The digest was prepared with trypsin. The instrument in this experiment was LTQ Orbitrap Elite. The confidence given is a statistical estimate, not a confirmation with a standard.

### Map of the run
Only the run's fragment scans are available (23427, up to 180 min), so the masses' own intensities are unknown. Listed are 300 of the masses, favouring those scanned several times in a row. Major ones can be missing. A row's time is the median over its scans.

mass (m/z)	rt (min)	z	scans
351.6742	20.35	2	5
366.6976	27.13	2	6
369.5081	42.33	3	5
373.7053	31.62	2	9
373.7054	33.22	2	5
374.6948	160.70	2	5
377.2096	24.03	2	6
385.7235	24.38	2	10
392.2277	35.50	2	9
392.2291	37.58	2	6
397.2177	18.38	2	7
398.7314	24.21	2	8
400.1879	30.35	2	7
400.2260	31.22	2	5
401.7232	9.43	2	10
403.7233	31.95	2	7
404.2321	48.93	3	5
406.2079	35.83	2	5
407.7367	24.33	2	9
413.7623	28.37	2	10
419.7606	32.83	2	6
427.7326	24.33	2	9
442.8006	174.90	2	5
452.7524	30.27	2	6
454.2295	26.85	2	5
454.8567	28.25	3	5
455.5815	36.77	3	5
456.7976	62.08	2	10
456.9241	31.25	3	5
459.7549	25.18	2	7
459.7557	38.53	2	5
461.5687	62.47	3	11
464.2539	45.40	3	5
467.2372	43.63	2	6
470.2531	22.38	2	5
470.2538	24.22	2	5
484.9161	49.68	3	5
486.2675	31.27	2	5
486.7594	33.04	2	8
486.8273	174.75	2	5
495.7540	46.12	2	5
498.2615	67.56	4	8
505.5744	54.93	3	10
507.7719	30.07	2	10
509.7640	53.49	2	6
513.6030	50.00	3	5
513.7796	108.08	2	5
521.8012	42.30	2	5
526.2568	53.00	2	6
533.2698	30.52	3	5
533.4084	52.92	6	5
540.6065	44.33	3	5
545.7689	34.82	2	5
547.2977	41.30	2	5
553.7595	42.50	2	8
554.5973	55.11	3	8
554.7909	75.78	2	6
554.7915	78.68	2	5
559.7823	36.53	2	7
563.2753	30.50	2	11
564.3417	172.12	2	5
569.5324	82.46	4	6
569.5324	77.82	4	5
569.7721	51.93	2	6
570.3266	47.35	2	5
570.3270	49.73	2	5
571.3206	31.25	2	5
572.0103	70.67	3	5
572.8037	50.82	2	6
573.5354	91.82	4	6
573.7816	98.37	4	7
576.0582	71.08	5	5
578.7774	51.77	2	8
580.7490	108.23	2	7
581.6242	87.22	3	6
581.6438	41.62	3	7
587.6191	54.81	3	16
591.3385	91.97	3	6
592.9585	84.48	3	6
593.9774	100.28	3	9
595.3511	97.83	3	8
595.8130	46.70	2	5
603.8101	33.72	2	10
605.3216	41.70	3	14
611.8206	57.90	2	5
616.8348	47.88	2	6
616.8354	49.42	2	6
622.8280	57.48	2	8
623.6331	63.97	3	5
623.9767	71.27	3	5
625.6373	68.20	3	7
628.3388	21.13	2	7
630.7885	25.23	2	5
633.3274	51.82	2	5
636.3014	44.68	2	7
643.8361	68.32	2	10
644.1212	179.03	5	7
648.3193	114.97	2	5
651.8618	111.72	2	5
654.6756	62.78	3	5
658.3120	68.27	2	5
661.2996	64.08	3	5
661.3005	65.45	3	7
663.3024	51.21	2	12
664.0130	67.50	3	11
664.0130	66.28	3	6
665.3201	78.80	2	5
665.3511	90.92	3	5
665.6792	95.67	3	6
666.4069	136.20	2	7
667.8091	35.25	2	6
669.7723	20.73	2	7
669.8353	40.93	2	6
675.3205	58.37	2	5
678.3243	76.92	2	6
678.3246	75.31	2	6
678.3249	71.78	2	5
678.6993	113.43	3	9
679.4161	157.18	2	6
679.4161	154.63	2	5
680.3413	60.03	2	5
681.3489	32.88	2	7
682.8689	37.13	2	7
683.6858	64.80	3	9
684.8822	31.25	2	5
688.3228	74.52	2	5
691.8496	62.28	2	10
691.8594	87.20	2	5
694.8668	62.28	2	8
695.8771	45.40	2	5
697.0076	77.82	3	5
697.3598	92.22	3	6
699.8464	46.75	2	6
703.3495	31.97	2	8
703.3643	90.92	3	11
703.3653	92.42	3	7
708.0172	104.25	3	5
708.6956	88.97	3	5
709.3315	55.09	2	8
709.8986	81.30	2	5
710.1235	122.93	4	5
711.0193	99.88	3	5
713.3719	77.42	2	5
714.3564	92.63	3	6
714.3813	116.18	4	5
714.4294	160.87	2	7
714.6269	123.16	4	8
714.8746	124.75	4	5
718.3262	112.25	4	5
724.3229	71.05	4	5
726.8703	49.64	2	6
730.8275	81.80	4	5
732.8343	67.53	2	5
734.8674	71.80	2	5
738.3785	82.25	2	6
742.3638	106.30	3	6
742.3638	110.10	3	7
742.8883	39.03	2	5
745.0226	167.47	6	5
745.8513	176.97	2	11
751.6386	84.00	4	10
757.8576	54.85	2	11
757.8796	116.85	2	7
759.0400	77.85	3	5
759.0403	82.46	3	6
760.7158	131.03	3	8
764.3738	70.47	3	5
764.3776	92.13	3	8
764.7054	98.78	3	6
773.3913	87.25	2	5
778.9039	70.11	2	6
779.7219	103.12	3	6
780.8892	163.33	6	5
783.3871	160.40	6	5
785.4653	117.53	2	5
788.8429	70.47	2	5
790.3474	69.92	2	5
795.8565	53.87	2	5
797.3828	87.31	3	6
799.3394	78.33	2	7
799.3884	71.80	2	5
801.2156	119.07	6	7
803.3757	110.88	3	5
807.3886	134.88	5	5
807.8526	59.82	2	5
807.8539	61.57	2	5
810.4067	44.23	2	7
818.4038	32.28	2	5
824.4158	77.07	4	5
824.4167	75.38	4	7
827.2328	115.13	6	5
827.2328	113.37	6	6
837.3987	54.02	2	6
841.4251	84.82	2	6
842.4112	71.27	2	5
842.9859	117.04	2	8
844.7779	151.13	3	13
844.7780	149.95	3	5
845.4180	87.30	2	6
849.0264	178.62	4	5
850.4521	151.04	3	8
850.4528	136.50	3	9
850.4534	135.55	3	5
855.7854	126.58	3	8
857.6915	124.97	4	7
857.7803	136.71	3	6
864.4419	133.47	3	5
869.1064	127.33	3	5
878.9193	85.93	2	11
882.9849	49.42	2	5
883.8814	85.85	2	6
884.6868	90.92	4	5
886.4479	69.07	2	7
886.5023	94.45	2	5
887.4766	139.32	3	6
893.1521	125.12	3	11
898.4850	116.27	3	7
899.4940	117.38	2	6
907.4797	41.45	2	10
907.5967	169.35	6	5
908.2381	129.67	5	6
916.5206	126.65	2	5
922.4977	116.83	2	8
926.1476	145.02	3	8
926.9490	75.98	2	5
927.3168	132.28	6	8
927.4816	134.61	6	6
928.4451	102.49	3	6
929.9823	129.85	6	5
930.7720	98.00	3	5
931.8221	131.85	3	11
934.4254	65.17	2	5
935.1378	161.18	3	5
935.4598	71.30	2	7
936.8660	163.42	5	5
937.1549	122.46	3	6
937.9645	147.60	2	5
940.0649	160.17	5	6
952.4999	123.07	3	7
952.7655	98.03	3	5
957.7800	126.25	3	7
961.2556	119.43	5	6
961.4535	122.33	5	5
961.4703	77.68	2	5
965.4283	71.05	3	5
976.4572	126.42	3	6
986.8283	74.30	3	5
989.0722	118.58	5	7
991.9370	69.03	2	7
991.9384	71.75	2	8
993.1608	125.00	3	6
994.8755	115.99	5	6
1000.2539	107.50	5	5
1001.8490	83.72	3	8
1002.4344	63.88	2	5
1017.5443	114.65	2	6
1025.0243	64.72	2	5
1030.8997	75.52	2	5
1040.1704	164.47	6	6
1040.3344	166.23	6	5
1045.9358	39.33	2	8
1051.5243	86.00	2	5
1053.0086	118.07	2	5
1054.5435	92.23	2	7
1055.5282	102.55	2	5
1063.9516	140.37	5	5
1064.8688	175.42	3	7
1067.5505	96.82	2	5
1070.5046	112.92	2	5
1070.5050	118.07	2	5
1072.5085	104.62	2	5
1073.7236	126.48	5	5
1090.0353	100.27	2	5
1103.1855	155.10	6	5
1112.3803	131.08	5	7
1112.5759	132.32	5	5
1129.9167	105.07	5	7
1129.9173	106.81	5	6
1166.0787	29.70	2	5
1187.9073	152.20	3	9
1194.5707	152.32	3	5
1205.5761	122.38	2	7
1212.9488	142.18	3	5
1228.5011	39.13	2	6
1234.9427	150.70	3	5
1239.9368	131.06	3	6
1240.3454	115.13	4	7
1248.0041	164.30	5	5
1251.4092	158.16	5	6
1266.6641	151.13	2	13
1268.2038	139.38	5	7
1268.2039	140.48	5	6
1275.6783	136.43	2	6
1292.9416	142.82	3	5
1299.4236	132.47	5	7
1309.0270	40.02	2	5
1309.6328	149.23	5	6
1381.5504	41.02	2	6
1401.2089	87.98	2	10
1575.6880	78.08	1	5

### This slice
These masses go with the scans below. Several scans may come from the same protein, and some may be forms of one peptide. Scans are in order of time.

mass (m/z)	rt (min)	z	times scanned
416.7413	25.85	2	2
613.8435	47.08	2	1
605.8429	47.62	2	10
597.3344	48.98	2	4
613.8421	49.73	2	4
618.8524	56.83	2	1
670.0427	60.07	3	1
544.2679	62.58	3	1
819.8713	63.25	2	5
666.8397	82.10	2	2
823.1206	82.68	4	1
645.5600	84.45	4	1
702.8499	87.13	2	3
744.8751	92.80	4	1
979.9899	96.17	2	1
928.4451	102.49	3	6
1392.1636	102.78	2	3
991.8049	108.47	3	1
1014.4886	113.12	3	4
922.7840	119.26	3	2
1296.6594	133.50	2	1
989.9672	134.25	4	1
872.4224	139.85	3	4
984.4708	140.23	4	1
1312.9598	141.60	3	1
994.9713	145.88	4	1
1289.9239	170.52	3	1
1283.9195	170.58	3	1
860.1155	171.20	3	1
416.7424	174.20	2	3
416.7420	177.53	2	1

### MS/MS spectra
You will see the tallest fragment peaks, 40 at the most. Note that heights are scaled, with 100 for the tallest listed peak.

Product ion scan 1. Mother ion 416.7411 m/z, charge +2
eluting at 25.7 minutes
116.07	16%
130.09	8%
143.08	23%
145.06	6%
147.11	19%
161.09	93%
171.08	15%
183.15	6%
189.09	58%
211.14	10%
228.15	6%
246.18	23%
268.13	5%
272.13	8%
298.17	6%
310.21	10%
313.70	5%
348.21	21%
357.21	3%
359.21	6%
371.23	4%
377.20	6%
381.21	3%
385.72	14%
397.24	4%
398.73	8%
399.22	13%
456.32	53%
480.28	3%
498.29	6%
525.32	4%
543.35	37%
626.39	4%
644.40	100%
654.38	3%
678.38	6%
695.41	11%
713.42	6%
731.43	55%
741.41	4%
Putative IDs:
* TSTSPIVK: 0.95
Assignments: 147.11 y1; 246.18 y2; 456.32 y4; 543.35 y5; 644.40 y6; 731.43 y7; 189.09 b2; 130.09 y1-NH3; 626.39 y6-H2O; 313.70 y6-H2O 2+; 713.42 y7-H2O; 357.21 y7-H2O 2+; 171.08 b2-H2O; 161.09 a2; 183.15 PI-CO internal; 211.14 PI internal; 310.21 PIV internal; 397.24 SPIV internal; 399.22 TSPI internal

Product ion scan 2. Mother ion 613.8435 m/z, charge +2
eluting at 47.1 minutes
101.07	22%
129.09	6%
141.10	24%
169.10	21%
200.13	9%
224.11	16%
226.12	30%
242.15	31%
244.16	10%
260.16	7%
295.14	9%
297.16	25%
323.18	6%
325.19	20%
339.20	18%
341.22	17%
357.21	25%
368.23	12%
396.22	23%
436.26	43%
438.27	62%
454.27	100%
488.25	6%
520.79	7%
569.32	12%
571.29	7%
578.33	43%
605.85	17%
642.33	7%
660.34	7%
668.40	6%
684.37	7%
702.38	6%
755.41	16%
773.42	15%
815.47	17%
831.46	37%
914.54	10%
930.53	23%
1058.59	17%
Putative IDs:
* APQVYTIPPP(+15.99)K: 0.55
* APQVYTIPP(+15.99)PK: 0.15
Too few site-determining ions to place the modification firmly.
Assignments for the first candidate: 260.16 y2; 357.21 y3; 454.27 y4; 668.40 y6; 831.46 y7; 930.53 y8; 1058.59 y9; 578.33 y10 2+; 169.10 b2; 297.16 b3; 396.22 b4; 660.34 b6; 773.42 b7; 339.20 y3-H2O; 436.26 y4-H2O; 520.79 y9-H2O 2+; 569.32 y10-H2O 2+; 642.33 b6-H2O; 755.41 b7-H2O; 141.10 a2; 368.23 a4; 226.12 PQ internal; 325.19 PQV internal; 488.25 PQVY internal; 702.38 PQVYTI internal; 101.07 immonium Q

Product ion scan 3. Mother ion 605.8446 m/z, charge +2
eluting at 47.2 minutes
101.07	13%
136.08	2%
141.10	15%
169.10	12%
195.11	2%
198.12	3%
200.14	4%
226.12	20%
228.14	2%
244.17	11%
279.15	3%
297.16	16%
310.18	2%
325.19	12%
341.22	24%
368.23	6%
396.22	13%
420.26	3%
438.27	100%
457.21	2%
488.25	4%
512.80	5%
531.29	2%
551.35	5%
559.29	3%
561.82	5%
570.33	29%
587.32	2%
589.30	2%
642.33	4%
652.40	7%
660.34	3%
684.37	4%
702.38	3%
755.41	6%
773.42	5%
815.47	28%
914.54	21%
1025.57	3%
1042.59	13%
Putative IDs:
* APQVYTIPPPK: 0.99
Assignments: 244.17 y2; 341.22 y3; 438.27 y4; 551.35 y5; 652.40 y6; 815.47 y7; 914.54 y8; 1042.59 y9; 570.33 y10 2+; 169.10 b2; 297.16 b3; 396.22 b4; 559.29 b5; 660.34 b6; 773.42 b7; 420.26 y4-H2O; 1025.57 y9-NH3; 512.80 y9-H2O 2+; 561.82 y10-NH3 2+; 279.15 b3-H2O; 642.33 b6-H2O; 755.41 b7-H2O; 141.10 a2; 368.23 a4; 531.29 a5; 195.11 PP internal; 198.12 PQ-CO internal; 200.14 QV-CO internal; 226.12 PQ internal; 228.14 QV internal; 325.19 PQV internal; 488.25 PQVY internal; 589.30 PQVYT internal; 702.38 PQVYTI internal; 101.07 immonium Q; 136.08 immonium Y

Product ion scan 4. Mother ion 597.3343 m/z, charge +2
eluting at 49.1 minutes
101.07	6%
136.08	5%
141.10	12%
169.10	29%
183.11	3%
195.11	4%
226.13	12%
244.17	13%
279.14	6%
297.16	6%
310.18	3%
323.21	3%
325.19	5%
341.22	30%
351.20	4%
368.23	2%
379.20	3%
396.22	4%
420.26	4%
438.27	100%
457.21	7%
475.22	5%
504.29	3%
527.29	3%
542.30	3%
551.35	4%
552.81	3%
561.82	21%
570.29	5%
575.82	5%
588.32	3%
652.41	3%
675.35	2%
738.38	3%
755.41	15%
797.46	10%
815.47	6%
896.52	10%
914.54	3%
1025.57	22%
Compared with scan 3, this peptide measures about 17.02 Da lighter. Recurring here: that scan's b2, y2, y3, y4, y5, y6, y7 and y8. Moved by the same mass, divided by the ion's charge: that scan's b4 to 379.20, y9 to 1025.57, y10 2+ to 561.82.
Putative IDs:
* APQ(-17.03)VYTIPPPK: 0.70
Assignments: 244.17 y2; 341.22 y3; 438.27 y4; 551.35 y5; 652.41 y6; 815.47 y7; 914.54 y8; 1025.57 y9; 561.82 y10 2+; 169.10 b2; 379.20 b4; 323.21 y3-H2O; 420.26 y4-H2O; 797.46 y7-H2O; 896.52 y8-H2O; 504.29 y9-H2O 2+; 552.81 y10-H2O 2+; 738.38 b7-H2O; 141.10 a2; 351.20 a4; 588.32 p-H2O 2+; 195.11 PP internal; 475.22 Q(-17.03)VYT internal; 136.08 immonium Y

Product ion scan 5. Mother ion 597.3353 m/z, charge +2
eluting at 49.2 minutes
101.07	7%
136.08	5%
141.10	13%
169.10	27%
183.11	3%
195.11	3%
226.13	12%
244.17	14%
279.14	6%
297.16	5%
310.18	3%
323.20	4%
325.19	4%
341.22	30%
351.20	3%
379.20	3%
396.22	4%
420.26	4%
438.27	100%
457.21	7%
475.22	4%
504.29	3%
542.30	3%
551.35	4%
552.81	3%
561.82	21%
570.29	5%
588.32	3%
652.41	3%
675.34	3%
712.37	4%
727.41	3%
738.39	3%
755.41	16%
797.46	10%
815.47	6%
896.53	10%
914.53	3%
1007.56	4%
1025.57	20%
Putative IDs:
* APQ(-17.03)VYTIPPPK: 0.35
Assignments: 244.17 y2; 341.22 y3; 438.27 y4; 551.35 y5; 815.47 y7; 914.53 y8; 1025.57 y9; 561.82 y10 2+; 169.10 b2; 379.20 b4; 420.26 y4-H2O; 797.46 y7-H2O; 896.53 y8-H2O; 1007.56 y9-H2O; 504.29 y9-H2O 2+; 552.81 y10-H2O 2+; 738.39 b7-H2O; 141.10 a2; 351.20 a4; 588.32 p-H2O 2+; 195.11 PP internal; 475.22 Q(-17.03)VYT internal; 136.08 immonium Y

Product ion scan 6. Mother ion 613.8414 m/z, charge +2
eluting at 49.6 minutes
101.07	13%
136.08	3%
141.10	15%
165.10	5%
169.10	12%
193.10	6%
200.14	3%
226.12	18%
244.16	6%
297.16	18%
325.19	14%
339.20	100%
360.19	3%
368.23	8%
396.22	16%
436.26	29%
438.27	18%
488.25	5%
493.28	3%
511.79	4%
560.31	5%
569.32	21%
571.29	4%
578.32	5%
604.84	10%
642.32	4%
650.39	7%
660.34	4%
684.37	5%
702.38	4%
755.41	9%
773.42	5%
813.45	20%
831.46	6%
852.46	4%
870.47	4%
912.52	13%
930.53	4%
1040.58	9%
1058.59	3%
Against scan 3, the neutral mass is about 15.99 Da heavier. The peaks in common include that scan's b2, b3, b4, b6, b7 and y2. Shifted by that mass, divided by the ion's charge: scan 3's y7 to 831.46, y8 to 930.53, y9 to 1058.59, y10 2+ to 578.32.
Putative IDs:
* APQVYTIPP(+15.99)PK: 0.60
* APQVYTIP(+15.99)PPK: 0.10
Too few site-determining ions to place the modification firmly.
Assignments for the first candidate: 244.16 y2; 831.46 y7; 930.53 y8; 1058.59 y9; 578.32 y10 2+; 169.10 b2; 297.16 b3; 396.22 b4; 660.34 b6; 773.42 b7; 870.47 b8; 339.20 y3-H2O; 436.26 y4-H2O; 650.39 y6-H2O; 813.45 y7-H2O; 912.52 y8-H2O; 1040.58 y9-H2O; 569.32 y10-H2O 2+; 642.32 b6-H2O; 755.41 b7-H2O; 852.46 b8-H2O; 141.10 a2; 368.23 a4; 604.84 p-H2O 2+; 226.12 PQ internal; 325.19 PQV internal; 488.25 PQVY internal; 702.38 PQVYTI internal; 101.07 immonium Q; 136.08 immonium Y

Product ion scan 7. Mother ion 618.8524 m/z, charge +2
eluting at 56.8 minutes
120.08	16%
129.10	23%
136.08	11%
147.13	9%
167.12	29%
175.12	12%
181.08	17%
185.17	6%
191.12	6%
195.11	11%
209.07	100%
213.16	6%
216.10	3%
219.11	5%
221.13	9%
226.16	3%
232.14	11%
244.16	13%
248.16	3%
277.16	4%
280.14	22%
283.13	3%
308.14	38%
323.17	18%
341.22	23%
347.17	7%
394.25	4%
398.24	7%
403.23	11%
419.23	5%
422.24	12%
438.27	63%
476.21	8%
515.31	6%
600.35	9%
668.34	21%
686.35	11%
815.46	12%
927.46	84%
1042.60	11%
Against scan 3, the neutral mass is about 26.02 Da heavier. Recurring here: that scan's y3, y4, y7 and y9. Moved by the same mass: that scan's b2 to 195.11, b3 to 323.17, b4 to 422.24, b6 to 686.35.
Putative IDs:
* (+26.02)-APQVYTIPPPK: 0.90
Assignments: 341.22 y3; 438.27 y4; 815.46 y7; 1042.60 y9; 195.11 b2; 323.17 b3; 422.24 b4; 686.35 b6; 129.10 y1-H2O; 226.16 y2-H2O; 668.34 b6-H2O; 167.12 a2; 394.25 a4; 136.08 immonium Y

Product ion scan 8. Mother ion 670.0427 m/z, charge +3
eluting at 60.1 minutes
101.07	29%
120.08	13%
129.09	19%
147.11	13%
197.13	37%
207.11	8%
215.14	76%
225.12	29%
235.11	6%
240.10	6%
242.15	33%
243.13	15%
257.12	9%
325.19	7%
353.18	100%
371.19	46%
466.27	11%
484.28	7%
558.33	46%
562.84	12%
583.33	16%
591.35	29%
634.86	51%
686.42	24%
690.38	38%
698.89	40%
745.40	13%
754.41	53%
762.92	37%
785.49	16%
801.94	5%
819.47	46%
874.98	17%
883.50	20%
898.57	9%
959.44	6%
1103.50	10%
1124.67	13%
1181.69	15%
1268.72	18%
Putative IDs:
* E(+14.02)VQLQQSGPELVKPGASVK: 0.90
Assignments: 558.33 y6; 686.42 y7; 785.49 y8; 898.57 y9; 1124.67 y11; 562.84 y11 2+; 1181.69 y12; 591.35 y12 2+; 1268.72 y13; 634.86 y13 2+; 698.89 y14 2+; 762.92 y15 2+; 819.47 y16 2+; 883.50 y17 2+; 243.13 b2; 371.19 b3; 690.38 y14-NH3 2+; 754.41 y15-NH3 2+; 874.98 y17-NH3 2+; 225.12 b2-H2O; 353.18 b3-H2O; 466.27 b4-H2O; 215.14 a2; 242.15 QL internal; 257.12 QQ internal; 101.07 immonium Q

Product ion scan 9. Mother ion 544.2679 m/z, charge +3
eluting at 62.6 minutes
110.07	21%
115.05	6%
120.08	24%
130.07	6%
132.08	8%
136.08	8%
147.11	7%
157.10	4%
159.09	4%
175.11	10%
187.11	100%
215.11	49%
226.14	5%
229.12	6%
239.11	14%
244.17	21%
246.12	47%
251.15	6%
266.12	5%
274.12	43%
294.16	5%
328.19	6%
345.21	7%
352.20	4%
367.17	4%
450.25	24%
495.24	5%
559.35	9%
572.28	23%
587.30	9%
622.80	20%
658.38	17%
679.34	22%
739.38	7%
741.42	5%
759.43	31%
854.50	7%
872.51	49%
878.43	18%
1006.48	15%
Putative IDs:
* SWLTHQGSFHGAFR: 0.99
Assignments: 450.25 y4; 587.30 y5; 294.16 y5 2+; 878.43 y8; 1006.48 y9; 572.28 y10 2+; 622.80 y11 2+; 679.34 y12 2+; 274.12 b2; 495.24 y9-NH3 2+; 246.12 a2; 239.11 TH internal; 266.12 HQ internal; 352.20 LTH internal; 367.17 THQ internal; 110.07 immonium H; 120.08 immonium F; 159.09 immonium W

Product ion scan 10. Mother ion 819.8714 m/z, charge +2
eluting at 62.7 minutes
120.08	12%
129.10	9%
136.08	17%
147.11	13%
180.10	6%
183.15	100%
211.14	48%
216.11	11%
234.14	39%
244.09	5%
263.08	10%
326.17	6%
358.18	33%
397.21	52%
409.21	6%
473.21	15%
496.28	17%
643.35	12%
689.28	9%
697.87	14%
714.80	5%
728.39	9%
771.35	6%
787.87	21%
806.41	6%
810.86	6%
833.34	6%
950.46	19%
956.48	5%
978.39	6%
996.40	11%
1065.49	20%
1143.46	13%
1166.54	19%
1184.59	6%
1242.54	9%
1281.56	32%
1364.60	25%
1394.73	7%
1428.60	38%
Putative IDs:
* PIM(+15.99)DTDGSYFVYSK: 0.99
Assignments: 147.11 y1; 234.14 y2; 397.21 y3; 496.28 y4; 643.35 y5; 806.41 y6; 950.46 y8; 1065.49 y9; 1166.54 y10; 1281.56 y11; 1428.60 y12; 714.80 y12 2+; 771.35 y13 2+; 211.14 b2; 358.18 b3; 473.21 b4; 689.28 b6; 833.34 b8; 996.40 b9; 1143.46 b10; 1242.54 b11; 129.10 y1-H2O; 1364.60 y12-CH4SO; 409.21 b4-CH4SO; 978.39 b9-H2O; 183.15 a2; 787.87 p-CH4SO 2+; 810.86 p-H2O 2+; 120.08 immonium F; 136.08 immonium Y

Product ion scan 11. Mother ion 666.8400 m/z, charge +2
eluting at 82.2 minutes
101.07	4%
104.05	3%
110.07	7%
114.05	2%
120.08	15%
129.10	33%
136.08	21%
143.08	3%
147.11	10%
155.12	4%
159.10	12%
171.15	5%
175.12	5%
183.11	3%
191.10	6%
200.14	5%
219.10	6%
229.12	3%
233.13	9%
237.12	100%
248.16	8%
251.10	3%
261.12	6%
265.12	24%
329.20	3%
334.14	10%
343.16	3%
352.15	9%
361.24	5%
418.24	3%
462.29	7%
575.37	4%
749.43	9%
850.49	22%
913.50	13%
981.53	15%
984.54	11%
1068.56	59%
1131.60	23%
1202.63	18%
Putative IDs:
* TYSMSSTLTLTK: 0.99
Assignments: 147.11 y1; 248.16 y2; 361.24 y3; 462.29 y4; 575.37 y5; 850.49 y8; 981.53 y9; 1068.56 y10; 265.12 b2; 352.15 b3; 334.14 b3-H2O; 237.12 a2; 251.10 YS internal; 104.05 immonium M; 136.08 immonium Y

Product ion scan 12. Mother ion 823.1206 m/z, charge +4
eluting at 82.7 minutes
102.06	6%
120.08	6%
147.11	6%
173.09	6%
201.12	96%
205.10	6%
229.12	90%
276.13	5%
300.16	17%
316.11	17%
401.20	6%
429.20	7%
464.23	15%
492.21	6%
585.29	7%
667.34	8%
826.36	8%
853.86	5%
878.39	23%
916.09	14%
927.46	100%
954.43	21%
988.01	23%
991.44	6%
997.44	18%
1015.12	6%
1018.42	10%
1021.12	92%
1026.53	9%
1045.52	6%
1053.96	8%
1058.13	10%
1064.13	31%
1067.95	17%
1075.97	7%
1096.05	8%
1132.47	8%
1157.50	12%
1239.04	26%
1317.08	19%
Putative IDs:
* VEAEDLGVYYC(+45.99)WQGTHFPGRSVEAPSW(+31.99)K: 0.15
* VEAEDLGVYYC(+45.99)W(+31.99)QGTHFPGRSVEAPSWK: 0.15
Too few site-determining ions to place the modification firmly.
Assignments for the first candidate: 147.11 y1; 1075.97 y18 2+; 1157.50 y19 2+; 1239.04 y20 2+; 826.36 y20 3+; 1317.08 y22 2+; 878.39 y22 3+; 916.09 y23 3+; 954.43 y24 3+; 997.44 y25 3+; 1021.12 y26 3+; 1064.13 y27 3+; 229.12 b2; 300.16 b3; 429.20 b4; 201.12 a2; 401.20 a4; 316.11 AED internal; 102.06 immonium E; 120.08 immonium F

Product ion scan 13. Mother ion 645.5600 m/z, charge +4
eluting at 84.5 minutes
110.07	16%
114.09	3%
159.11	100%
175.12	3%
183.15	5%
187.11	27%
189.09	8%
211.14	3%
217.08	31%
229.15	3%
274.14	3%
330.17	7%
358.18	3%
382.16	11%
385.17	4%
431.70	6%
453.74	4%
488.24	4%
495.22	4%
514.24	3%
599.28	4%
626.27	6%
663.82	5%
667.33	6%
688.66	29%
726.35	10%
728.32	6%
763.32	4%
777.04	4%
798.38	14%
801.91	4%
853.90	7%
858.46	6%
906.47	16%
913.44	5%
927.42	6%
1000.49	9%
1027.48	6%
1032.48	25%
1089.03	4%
Putative IDs:
* SVSELPIM(+15.99)HQDWLNGKEFKC(+45.99)R: 0.99
Assignments: 175.12 y1; 599.28 y4; 728.32 y5; 913.44 y7; 1027.48 y8; 514.24 y8 2+; 663.82 y10 2+; 853.90 y13 2+; 927.42 y14 2+; 1032.48 y16 2+; 688.66 y16 3+; 1089.03 y17 2+; 726.35 y17 3+; 798.38 y19 3+; 187.11 b2; 274.14 b3; 1000.49 y16-CH4SO 2+; 385.17 b4-H2O; 159.11 a2; 189.09 SE-CO internal; 217.08 SE internal; 330.17 SEL internal; 358.18 PIM(+15.99) internal; 110.07 immonium H

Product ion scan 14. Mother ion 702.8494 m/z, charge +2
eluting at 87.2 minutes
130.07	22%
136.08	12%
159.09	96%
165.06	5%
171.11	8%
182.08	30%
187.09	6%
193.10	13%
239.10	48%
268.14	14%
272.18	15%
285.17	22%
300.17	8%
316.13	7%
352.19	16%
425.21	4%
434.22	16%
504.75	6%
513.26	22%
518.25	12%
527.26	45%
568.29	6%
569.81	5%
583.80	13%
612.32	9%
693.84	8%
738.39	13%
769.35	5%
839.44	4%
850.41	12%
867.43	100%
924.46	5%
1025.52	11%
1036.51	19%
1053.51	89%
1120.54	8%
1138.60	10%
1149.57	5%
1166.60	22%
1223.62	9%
Putative IDs:
* QSHGKSLEWIGY: 0.45
* QSHGSKLEWIGY: 0.30
These differ by one swap of neighbours.
Assignments for the first candidate: 182.08 y1; 239.10 y2; 352.19 y3; 738.39 b7; 867.43 b8; 434.22 b8 2+; 1053.51 b9; 527.26 b9 2+; 1166.60 b10; 583.80 b10 2+; 1223.62 b11; 612.32 b11 2+; 850.41 b8-NH3; 425.21 b8-H2O 2+; 518.25 b9-H2O 2+; 1149.57 b10-NH3; 839.44 a8; 1025.52 a9; 1138.60 a10; 693.84 p-H2O 2+; 171.11 IG internal; 272.18 WI-CO internal; 300.17 WI internal; 316.13 EW internal; 136.08 immonium Y; 159.09 immonium W

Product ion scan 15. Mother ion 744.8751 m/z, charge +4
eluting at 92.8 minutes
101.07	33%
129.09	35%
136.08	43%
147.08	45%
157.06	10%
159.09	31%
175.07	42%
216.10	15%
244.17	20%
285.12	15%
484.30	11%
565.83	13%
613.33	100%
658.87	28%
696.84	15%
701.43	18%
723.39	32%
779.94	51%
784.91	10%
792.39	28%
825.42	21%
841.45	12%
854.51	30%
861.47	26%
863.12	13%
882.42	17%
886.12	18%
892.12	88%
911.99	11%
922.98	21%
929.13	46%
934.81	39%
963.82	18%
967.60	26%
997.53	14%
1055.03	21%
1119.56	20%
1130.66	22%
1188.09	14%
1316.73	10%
Putative IDs:
* SSQSIVHS(+27.99)DGITYLEWYLQKPGQSPK: 0.20
* SSQSIVHSDGITYLEWYLQK(+27.99)PGQSPK: 0.05
* SSQSIVHSDGIT(+27.99)YLEWYLQKPGQSPK: 0.05
Too few site-determining ions to place the modification firmly.
Assignments for the first candidate: 244.17 y2; 613.33 y6; 1119.56 y19 2+; 1188.09 y20 2+; 792.39 y20 3+; 825.42 y21 3+; 863.12 y22 3+; 892.12 y23 3+; 934.81 y24 3+; 963.82 y25 3+; 175.07 b2; 157.06 b2-H2O; 285.12 b3-H2O; 147.08 a2; 216.10 SQ internal; 101.07 immonium Q; 136.08 immonium Y; 159.09 immonium W

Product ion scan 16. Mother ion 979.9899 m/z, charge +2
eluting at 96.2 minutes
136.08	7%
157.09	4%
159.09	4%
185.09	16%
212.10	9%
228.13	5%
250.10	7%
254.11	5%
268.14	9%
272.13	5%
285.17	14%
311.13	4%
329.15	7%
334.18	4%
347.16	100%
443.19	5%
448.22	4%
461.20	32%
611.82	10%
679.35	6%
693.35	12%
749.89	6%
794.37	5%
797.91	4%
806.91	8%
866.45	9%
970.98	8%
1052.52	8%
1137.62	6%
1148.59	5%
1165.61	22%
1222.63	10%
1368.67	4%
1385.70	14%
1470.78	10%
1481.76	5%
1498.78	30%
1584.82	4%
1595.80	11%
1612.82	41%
Putative IDs:
* QRPGQGLEWIGYINPSSG: 0.99
Assignments: 250.10 y3; 347.16 y4; 461.20 y5; 794.37 y8; 285.17 b2; 866.45 b8; 1052.52 b9; 1165.61 b10; 1222.63 b11; 611.82 b11 2+; 1385.70 b12; 693.35 b12 2+; 1498.78 b13; 749.89 b13 2+; 1612.82 b14; 806.91 b14 2+; 329.15 y4-H2O; 443.19 y5-H2O; 268.14 b2-NH3; 1148.59 b10-NH3; 1368.67 b12-NH3; 1481.76 b13-NH3; 1595.80 b14-NH3; 797.91 b14-H2O 2+; 1137.62 a10; 1470.78 a13; 1584.82 a14; 970.98 p-H2O 2+; 185.09 PS internal; 212.10 NP internal; 228.13 IN internal; 334.18 IGY internal; 448.22 GYIN internal; 136.08 immonium Y; 159.09 immonium W

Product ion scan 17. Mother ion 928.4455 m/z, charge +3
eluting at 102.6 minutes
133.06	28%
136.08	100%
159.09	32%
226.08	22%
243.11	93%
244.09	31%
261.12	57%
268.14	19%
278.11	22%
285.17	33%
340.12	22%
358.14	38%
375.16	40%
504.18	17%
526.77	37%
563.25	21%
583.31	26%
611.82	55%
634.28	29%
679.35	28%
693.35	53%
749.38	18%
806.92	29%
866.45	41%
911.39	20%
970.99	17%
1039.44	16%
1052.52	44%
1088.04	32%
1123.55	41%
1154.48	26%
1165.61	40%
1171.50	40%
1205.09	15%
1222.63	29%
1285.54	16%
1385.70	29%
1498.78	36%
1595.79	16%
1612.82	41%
Putative IDs:
* QRPGQGLEWIGRIAP(+15.99)GSGSTYYNEM: 0.50
* QRPGQGLEWIGRIAPGSGSTYYNEM(+15.99): 0.05
Too few site-determining ions to place the modification firmly.
Assignments for the first candidate: 285.17 b2; 866.45 b8; 1052.52 b9; 526.77 b9 2+; 1165.61 b10; 583.31 b10 2+; 1222.63 b11; 611.82 b11 2+; 268.14 b2-NH3; 243.11 GQG internal; 136.08 immonium Y; 159.09 immonium W

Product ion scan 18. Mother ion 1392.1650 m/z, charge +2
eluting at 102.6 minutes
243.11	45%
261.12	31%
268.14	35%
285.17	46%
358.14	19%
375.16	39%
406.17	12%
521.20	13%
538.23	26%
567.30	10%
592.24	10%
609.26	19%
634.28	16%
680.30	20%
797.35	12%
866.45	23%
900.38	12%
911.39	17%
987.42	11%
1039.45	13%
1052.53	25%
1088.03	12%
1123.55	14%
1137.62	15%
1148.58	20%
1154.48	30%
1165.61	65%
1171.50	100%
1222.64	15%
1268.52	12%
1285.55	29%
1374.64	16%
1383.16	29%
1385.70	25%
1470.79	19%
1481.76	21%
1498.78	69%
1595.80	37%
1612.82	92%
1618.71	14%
Putative IDs:
* QRPGQGLEWIGRIAP(+15.99)GSGSTYYNEM: 0.80
Assignments: 1618.71 y15; 285.17 b2; 567.30 b5; 866.45 b8; 1052.53 b9; 1165.61 b10; 1222.64 b11; 268.14 b2-NH3; 1148.58 b10-NH3; 1383.16 p-H2O 2+; 243.11 GQG internal

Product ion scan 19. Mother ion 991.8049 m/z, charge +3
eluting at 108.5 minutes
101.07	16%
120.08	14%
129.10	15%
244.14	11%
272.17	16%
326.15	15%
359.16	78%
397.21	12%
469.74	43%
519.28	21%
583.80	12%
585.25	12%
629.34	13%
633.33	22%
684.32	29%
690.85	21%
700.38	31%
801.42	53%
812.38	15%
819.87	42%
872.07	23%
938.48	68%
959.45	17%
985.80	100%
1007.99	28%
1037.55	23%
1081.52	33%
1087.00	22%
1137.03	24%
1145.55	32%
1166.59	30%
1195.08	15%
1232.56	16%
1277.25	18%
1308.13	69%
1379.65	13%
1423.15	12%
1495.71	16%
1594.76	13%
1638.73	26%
Putative IDs:
* KDDPEVQFSWFVDDVEVHTAQTQPR: 0.99
Assignments: 272.17 y2; 629.34 y5; 700.38 y6; 801.42 y7; 938.48 y8; 469.74 y8 2+; 1037.55 y9; 519.28 y9 2+; 1166.59 y10; 583.80 y10 2+; 633.33 y11 2+; 690.85 y12 2+; 1495.71 y13; 1007.99 y17 2+; 1081.52 y18 2+; 1145.55 y19 2+; 1195.08 y20 2+; 1308.13 y22 2+; 1423.15 y24 2+; 359.16 b3; 585.25 b5; 684.32 b6; 812.38 b7; 959.45 b8; 1232.56 b10; 1087.00 b18 2+; 1137.03 y19-NH3 2+; 985.80 p-H2O 3+; 120.08 immonium F

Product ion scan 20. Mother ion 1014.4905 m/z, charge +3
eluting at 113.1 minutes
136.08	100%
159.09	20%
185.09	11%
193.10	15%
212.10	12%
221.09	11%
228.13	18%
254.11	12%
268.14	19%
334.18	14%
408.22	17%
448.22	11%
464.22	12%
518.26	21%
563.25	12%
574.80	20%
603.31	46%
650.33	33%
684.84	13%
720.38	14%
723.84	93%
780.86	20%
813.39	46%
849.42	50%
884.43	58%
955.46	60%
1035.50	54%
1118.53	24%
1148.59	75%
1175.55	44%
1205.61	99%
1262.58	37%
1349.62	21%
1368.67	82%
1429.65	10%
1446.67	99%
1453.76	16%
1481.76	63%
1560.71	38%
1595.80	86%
Putative IDs:
* Q(-17.03)RPGQGLEWIGRIAPGSGSTYYNEM(+15.99)FK: 0.20
* Q(-17.03)RPGQGLEWIGRIAP(+15.99)GSGSTYYNEMFK: 0.10
* QRPGQ(-17.03)GLEWIGRIAPGSGSTYYNEM(+15.99)FK: 0.10
Too few site-determining ions to place the modification firmly.
Assignments for the first candidate: 268.14 b2; 720.38 b7; 849.42 b8; 1035.50 b9; 518.26 b9 2+; 1148.59 b10; 574.80 b10 2+; 1205.61 b11; 603.31 b11 2+; 136.08 immonium Y; 159.09 immonium W

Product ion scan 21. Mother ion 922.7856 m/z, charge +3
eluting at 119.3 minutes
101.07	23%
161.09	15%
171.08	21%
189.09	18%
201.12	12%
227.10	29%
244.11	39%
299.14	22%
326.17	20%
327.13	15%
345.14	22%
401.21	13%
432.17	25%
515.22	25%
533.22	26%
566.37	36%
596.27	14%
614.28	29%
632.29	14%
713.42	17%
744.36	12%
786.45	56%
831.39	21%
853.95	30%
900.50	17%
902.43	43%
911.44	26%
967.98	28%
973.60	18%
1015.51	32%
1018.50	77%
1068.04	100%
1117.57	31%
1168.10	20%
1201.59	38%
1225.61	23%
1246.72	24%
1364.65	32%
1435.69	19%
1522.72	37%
Putative IDs:
* STQDTVVTLDALSAYWIASHTTEEK: 0.99
Assignments: 744.36 y6; 831.39 y7; 902.43 y8; 1015.51 y9; 1201.59 y10; 1364.65 y11; 1435.69 y12; 1522.72 y13; 911.44 y16 2+; 967.98 y17 2+; 1018.50 y18 2+; 1068.04 y19 2+; 1117.57 y20 2+; 1168.10 y21 2+; 1225.61 y22 2+; 189.09 b2; 432.17 b4; 533.22 b5; 632.29 b6; 299.14 b3-H2O; 614.28 b6-H2O; 161.09 a2; 201.12 TV internal; 327.13 TQD-H2O internal; 345.14 TQD internal; 401.21 TLDA internal; 101.07 immonium Q

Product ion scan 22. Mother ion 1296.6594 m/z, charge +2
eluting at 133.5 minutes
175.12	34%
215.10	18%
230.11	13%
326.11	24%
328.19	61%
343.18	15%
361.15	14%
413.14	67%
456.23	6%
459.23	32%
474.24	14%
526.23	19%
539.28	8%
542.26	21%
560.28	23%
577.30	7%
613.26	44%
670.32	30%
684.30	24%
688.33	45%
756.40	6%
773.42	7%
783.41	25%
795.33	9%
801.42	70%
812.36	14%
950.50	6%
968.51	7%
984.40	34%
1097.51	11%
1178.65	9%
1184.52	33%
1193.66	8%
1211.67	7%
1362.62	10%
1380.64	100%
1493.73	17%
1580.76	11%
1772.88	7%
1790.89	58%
Putative IDs:
* GVLM(+15.99)TQSPLSLPVRLGDQASISC(+47.98)R: 0.35
Assignments: 175.12 y1; 326.11 y2; 413.14 y3; 526.23 y4; 613.26 y5; 684.30 y6; 812.36 y7; 984.40 y9; 795.33 y7-NH3

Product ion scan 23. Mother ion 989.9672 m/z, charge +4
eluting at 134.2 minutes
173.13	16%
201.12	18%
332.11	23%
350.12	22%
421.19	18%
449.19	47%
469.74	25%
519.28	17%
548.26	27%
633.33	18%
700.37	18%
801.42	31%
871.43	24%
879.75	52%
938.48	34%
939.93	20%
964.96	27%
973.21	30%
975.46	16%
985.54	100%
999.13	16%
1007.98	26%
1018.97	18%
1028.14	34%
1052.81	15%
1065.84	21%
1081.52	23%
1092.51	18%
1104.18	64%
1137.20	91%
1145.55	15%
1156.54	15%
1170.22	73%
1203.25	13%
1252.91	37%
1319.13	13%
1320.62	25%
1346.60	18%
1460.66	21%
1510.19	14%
Putative IDs: no confident match

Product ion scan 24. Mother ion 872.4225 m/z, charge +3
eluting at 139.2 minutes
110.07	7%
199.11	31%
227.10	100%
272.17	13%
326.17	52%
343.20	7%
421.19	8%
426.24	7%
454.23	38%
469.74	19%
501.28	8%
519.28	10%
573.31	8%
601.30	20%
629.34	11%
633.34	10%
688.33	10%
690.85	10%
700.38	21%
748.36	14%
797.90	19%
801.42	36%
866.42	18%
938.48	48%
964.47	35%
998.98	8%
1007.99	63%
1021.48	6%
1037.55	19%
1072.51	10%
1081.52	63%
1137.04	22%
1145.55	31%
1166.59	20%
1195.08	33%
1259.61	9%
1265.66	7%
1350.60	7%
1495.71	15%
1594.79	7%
Against scan 19, this peptide measures about 358.15 Da lighter. Shared peaks include that scan's y10, y11 2+, y12 2+, y13, y17 2+, y18 2+, y19 2+ and y20 2+. Moved by the same mass: scan 19's b5 to 227.10 (b2 here), b6 to 326.17 (b3 here), b7 to 454.23 (b4 here), b8 to 601.30 (b5 here).
Putative IDs:
* PEVQFSWFVDDVEVHTAQTQPR: 0.99
Assignments: 272.17 y2; 501.28 y4; 629.34 y5; 700.38 y6; 801.42 y7; 938.48 y8; 469.74 y8 2+; 1037.55 y9; 519.28 y9 2+; 1166.59 y10; 1265.66 y11; 633.34 y11 2+; 690.85 y12 2+; 1495.71 y13; 748.36 y13 2+; 1594.79 y14; 797.90 y14 2+; 964.47 y16 2+; 1007.99 y17 2+; 1081.52 y18 2+; 1145.55 y19 2+; 1195.08 y20 2+; 1259.61 y21 2+; 227.10 b2; 326.17 b3; 454.23 b4; 601.30 b5; 688.33 b6; 1021.48 b8; 1350.60 b11; 998.98 y17-H2O 2+; 1072.51 y18-H2O 2+; 1137.04 y19-NH3 2+; 199.11 a2; 426.24 a4; 573.31 a5; 866.42 p-H2O 3+; 421.19 FSW internal; 110.07 immonium H

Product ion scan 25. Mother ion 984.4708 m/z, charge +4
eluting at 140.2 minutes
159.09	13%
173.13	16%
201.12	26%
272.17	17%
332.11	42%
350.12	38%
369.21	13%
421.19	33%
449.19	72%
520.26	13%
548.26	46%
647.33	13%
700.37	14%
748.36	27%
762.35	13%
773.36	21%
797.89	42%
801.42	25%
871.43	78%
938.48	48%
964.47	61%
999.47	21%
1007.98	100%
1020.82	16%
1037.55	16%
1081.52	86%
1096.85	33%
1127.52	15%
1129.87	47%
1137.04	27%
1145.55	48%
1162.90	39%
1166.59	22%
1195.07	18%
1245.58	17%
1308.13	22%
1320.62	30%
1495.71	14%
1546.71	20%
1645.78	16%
Compared with scan 19, this peptide measures about 961.46 Da heavier. Shared peaks include that scan's y9, y10, y13, y17 2+, y18 2+, y19 2+, y20 2+ and y22 2+. Shifted by that mass: that scan's b3 to 1320.62 (b12 here), b5 to 1546.71 (b14 here), b6 to 1645.78 (b15 here).
Putative IDs:
* VTC(+45.99)VVVDISKDDPEVQFSWFVDDVEVHTAQTQPR: 0.99
Assignments: 272.17 y2; 700.37 y6; 801.42 y7; 938.48 y8; 1037.55 y9; 1166.59 y10; 1495.71 y13; 748.36 y13 2+; 797.89 y14 2+; 871.43 y15 2+; 964.47 y16 2+; 1007.98 y17 2+; 1081.52 y18 2+; 1145.55 y19 2+; 1195.07 y20 2+; 1308.13 y22 2+; 1020.82 y26 3+; 1096.85 y28 3+; 1129.87 y29 3+; 1162.90 y30 3+; 1245.58 y32 3+; 201.12 b2; 350.12 b3; 449.19 b4; 548.26 b5; 647.33 b6; 762.35 b7; 1320.62 b12; 1546.71 b14; 1645.78 b15; 999.47 y17-NH3 2+; 1137.04 y19-NH3 2+; 332.11 b3-H2O; 173.13 a2; 421.19 a4; 520.26 a5; 159.09 immonium W

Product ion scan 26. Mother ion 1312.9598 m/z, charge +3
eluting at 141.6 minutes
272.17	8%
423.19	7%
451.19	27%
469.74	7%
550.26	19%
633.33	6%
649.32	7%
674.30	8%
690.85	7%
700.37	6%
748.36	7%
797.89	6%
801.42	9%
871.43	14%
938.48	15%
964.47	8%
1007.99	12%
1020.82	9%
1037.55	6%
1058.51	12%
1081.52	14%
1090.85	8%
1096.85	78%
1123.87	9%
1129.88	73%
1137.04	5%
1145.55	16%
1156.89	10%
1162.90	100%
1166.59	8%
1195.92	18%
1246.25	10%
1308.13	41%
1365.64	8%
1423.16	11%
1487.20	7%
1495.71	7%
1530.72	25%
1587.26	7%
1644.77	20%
Relative to scan 25, this peptide measures about 2.00 Da heavier. Shared peaks include that scan's y13, y13 2+, y14 2+, y15 2+, y17 2+, y18 2+, y19 2+ and y22 2+. Shifted by that mass, divided by the ion's charge: that scan's b4 to 451.19, b5 to 550.26, b6 to 649.32, y32 3+ to 1246.25.
Putative IDs:
* VTC(+47.98)VVVDISKDDPEVQFSWFVDDVEVHTAQTQPR: 0.85
Assignments: 272.17 y2; 700.37 y6; 801.42 y7; 938.48 y8; 469.74 y8 2+; 1037.55 y9; 1166.59 y10; 633.33 y11 2+; 690.85 y12 2+; 1495.71 y13; 748.36 y13 2+; 797.89 y14 2+; 871.43 y15 2+; 1007.99 y17 2+; 1081.52 y18 2+; 1145.55 y19 2+; 1308.13 y22 2+; 1365.64 y23 2+; 1423.16 y24 2+; 1487.20 y25 2+; 1530.72 y26 2+; 1587.26 y27 2+; 1644.77 y28 2+; 1195.92 y31 3+; 1246.25 y32 3+; 451.19 b4; 550.26 b5; 649.32 b6; 964.47 b9; 1137.04 y19-NH3 2+; 423.19 a4

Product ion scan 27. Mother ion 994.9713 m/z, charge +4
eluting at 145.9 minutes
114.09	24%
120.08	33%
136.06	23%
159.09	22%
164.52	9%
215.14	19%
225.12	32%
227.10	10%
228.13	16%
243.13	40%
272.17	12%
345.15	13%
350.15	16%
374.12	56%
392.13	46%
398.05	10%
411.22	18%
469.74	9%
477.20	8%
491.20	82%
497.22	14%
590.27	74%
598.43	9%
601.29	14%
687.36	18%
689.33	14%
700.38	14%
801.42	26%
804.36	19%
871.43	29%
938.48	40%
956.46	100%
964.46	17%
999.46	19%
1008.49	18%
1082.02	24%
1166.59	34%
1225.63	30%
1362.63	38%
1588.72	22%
Putative IDs:
* (+42.01)-VTC(+45.99)VVVDISKDDPEVQFSWFVDDVEVHTAQTQPR: 0.40
Assignments: 272.17 y2; 700.38 y6; 801.42 y7; 938.48 y8; 469.74 y8 2+; 1166.59 y10; 871.43 y15 2+; 964.46 y16 2+; 243.13 b2; 392.13 b3; 491.20 b4; 590.27 b5; 689.33 b6; 804.36 b7; 1362.63 b12; 1588.72 b14; 999.46 y17-NH3 2+; 225.12 b2-H2O; 374.12 b3-H2O; 114.09 a1; 215.14 a2; 228.13 VQ internal; 477.20 FVDD internal; 601.29 PEVQF internal; 120.08 immonium F; 159.09 immonium W

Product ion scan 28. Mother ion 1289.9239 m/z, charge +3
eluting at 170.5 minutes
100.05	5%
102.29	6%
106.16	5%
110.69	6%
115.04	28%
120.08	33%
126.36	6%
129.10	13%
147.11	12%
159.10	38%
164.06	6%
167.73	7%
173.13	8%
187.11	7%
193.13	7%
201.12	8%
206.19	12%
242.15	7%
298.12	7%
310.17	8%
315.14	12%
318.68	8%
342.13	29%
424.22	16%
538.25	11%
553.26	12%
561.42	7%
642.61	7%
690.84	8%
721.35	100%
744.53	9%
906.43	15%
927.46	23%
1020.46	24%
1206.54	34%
Putative IDs:
* DKVSLTC(+45.99)M(+15.99)ITNFFPEDITVEWQWNGQPAENYK via the M+2 peak: 0.65
* DKVSLTC(+45.99)MITNFFPEDITVEW(+15.99)QWNGQPAENYK via the M+2 peak: 0.05
* DKVSLTC(+45.99)M(+15.99)ITN(+0.98)FFPEDITVEWQWNGQPAENYK via the M+1 peak: 0.05
Assignments for the first candidate: 147.11 y1; 310.17 y2; 424.22 y3; 553.26 y4; 721.35 y6; 906.43 y8; 1020.46 y9; 1206.54 y10; 129.10 y1-H2O; 173.13 SL-CO internal; 187.11 VS internal; 201.12 SL internal; 315.14 WQ internal; 342.13 PED internal; 120.08 immonium F

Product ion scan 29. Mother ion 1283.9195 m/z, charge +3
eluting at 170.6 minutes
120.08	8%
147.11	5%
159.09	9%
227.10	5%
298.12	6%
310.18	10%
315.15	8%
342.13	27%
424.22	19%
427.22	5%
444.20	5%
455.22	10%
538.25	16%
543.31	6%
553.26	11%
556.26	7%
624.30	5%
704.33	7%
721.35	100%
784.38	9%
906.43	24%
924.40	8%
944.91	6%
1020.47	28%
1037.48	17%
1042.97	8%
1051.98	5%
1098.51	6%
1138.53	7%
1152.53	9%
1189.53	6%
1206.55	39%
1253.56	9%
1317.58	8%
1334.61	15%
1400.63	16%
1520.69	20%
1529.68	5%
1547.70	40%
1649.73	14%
Putative IDs:
* DKVSLTC(+45.99)MITNFFPEDITVEWQWNGQPAENYK: 0.99
Assignments: 147.11 y1; 310.18 y2; 424.22 y3; 553.26 y4; 624.30 y5; 721.35 y6; 906.43 y8; 1020.47 y9; 1206.55 y10; 1334.61 y11; 1520.69 y12; 1649.73 y13; 1152.53 y19 2+; 543.31 b5; 924.40 b8; 1037.48 b9; 1138.53 b10; 704.33 y6-NH3; 1189.53 y10-NH3; 1317.58 y11-NH3; 227.10 b2-NH3; 1529.68 b13-NH3; 1042.97 b18-NH3 2+; 342.13 PED internal; 455.22 PEDI internal; 556.26 PEDIT internal; 120.08 immonium F; 159.09 immonium W

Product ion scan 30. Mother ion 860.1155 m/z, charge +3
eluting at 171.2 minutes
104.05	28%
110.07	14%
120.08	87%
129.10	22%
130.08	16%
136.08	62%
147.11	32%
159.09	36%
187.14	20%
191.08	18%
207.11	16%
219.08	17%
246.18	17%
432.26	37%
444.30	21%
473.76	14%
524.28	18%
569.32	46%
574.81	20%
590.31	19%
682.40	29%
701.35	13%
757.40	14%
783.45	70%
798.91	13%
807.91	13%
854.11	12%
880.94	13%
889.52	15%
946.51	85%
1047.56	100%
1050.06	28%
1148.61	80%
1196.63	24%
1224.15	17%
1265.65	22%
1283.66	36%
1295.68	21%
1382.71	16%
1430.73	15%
Putative IDs:
* NKIAELNANLSN(+0.98)LTSAFEKATAEK: 0.25
* N(+0.98)KIAELNANLSNLTSAFEKATAEK: 0.05
Assignments for the first candidate: 147.11 y1; 1295.68 y12; 783.45 b7; 1283.66 b12; 129.10 y1-H2O; 1224.15 y23-NH3 2+; 1265.65 b12-H2O; 854.11 p-H2O 3+; 120.08 immonium F

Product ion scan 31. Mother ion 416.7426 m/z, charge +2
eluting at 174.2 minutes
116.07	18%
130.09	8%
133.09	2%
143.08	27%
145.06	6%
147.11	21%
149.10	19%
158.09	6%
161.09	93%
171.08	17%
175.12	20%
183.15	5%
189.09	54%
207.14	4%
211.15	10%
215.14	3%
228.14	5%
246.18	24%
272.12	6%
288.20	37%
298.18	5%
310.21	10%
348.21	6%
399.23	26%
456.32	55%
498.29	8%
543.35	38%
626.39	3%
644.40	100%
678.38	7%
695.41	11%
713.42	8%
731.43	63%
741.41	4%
The same precursor as scan 1, but 148 min later. Shared peaks include scan 1's b2, y1, y2, y4, y5, y6 and y7.
Putative IDs:
* TSTSPIVK: 0.95
Assignments: 147.11 y1; 246.18 y2; 456.32 y4; 543.35 y5; 644.40 y6; 731.43 y7; 189.09 b2; 130.09 y1-NH3; 626.39 y6-H2O; 713.42 y7-H2O; 171.08 b2-H2O; 272.12 b3-H2O; 161.09 a2; 298.18 SPI internal; 310.21 PIV internal

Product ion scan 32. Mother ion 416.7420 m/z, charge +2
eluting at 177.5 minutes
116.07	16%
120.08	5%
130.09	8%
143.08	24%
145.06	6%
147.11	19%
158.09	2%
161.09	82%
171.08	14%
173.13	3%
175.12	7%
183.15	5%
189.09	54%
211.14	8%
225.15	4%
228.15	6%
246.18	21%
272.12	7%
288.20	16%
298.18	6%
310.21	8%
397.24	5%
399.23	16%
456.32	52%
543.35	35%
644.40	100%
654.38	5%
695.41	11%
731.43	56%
Same precursor as scan 31, but 3 min later. Shared peaks include scan 31's b2, y1, y2, y4, y5, y6 and y7.
Putative IDs:
* TSTSPIVK: 0.98
Assignments: 147.11 y1; 246.18 y2; 456.32 y4; 543.35 y5; 644.40 y6; 731.43 y7; 189.09 b2; 130.09 y1-NH3; 171.08 b2-H2O; 272.12 b3-H2O; 161.09 a2; 183.15 PI-CO internal; 211.14 PI internal; 298.18 SPI internal; 310.21 PIV internal; 397.24 SPIV internal

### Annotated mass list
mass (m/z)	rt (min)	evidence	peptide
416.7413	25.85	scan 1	TSTSPIVK
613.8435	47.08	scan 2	APQVYTIPPP(+15.99)K (uncertain)
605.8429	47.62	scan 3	APQVYTIPPPK
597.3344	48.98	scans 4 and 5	APQ(-17.03)VYTIPPPK (uncertain)
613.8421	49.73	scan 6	APQVYTIPP(+15.99)PK (uncertain)
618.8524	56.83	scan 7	(+26.02)-APQVYTIPPPK
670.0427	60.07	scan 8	E(+14.02)VQLQQSGPELVKPGASVK
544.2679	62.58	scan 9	SWLTHQGSFHGAFR
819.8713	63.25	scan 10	PIM(+15.99)DTDGSYFVYSK
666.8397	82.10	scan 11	TYSMSSTLTLTK
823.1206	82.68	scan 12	VEAEDLGVYYC(+45.99)WQGTHFPGRSVEAPSW(+31.99)K (only a guess)
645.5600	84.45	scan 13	SVSELPIM(+15.99)HQDWLNGKEFKC(+45.99)R
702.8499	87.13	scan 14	QSHGKSLEWIGY (only a guess)
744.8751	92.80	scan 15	SSQSIVHS(+27.99)DGITYLEWYLQKPGQSPK (only a guess)
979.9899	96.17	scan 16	QRPGQGLEWIGYINPSSG
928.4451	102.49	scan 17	QRPGQGLEWIGRIAP(+15.99)GSGSTYYNEM (uncertain)
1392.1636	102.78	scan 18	QRPGQGLEWIGRIAP(+15.99)GSGSTYYNEM (uncertain)
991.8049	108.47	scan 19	KDDPEVQFSWFVDDVEVHTAQTQPR
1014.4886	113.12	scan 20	Q(-17.03)RPGQGLEWIGRIAPGSGSTYYNEM(+15.99)FK (only a guess)
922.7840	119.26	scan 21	STQDTVVTLDALSAYWIASHTTEEK
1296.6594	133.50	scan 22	GVLM(+15.99)TQSPLSLPVRLGDQASISC(+47.98)R (only a guess)
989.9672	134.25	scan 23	unknown
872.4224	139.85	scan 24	PEVQFSWFVDDVEVHTAQTQPR
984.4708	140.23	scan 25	VTC(+45.99)VVVDISKDDPEVQFSWFVDDVEVHTAQTQPR
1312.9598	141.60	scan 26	VTC(+47.98)VVVDISKDDPEVQFSWFVDDVEVHTAQTQPR
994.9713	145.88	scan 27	(+42.01)-VTC(+45.99)VVVDISKDDPEVQFSWFVDDVEVHTAQTQPR (only a guess)
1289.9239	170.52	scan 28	DKVSLTC(+45.99)M(+15.99)ITNFFPEDITVEWQWNGQPAENYK via the M+2 peak (uncertain)
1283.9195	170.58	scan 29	DKVSLTC(+45.99)MITNFFPEDITVEWQWNGQPAENYK
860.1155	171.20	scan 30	NKIAELNANLSN(+0.98)LTSAFEKATAEK (only a guess)
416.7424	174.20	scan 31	TSTSPIVK
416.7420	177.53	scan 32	TSTSPIVK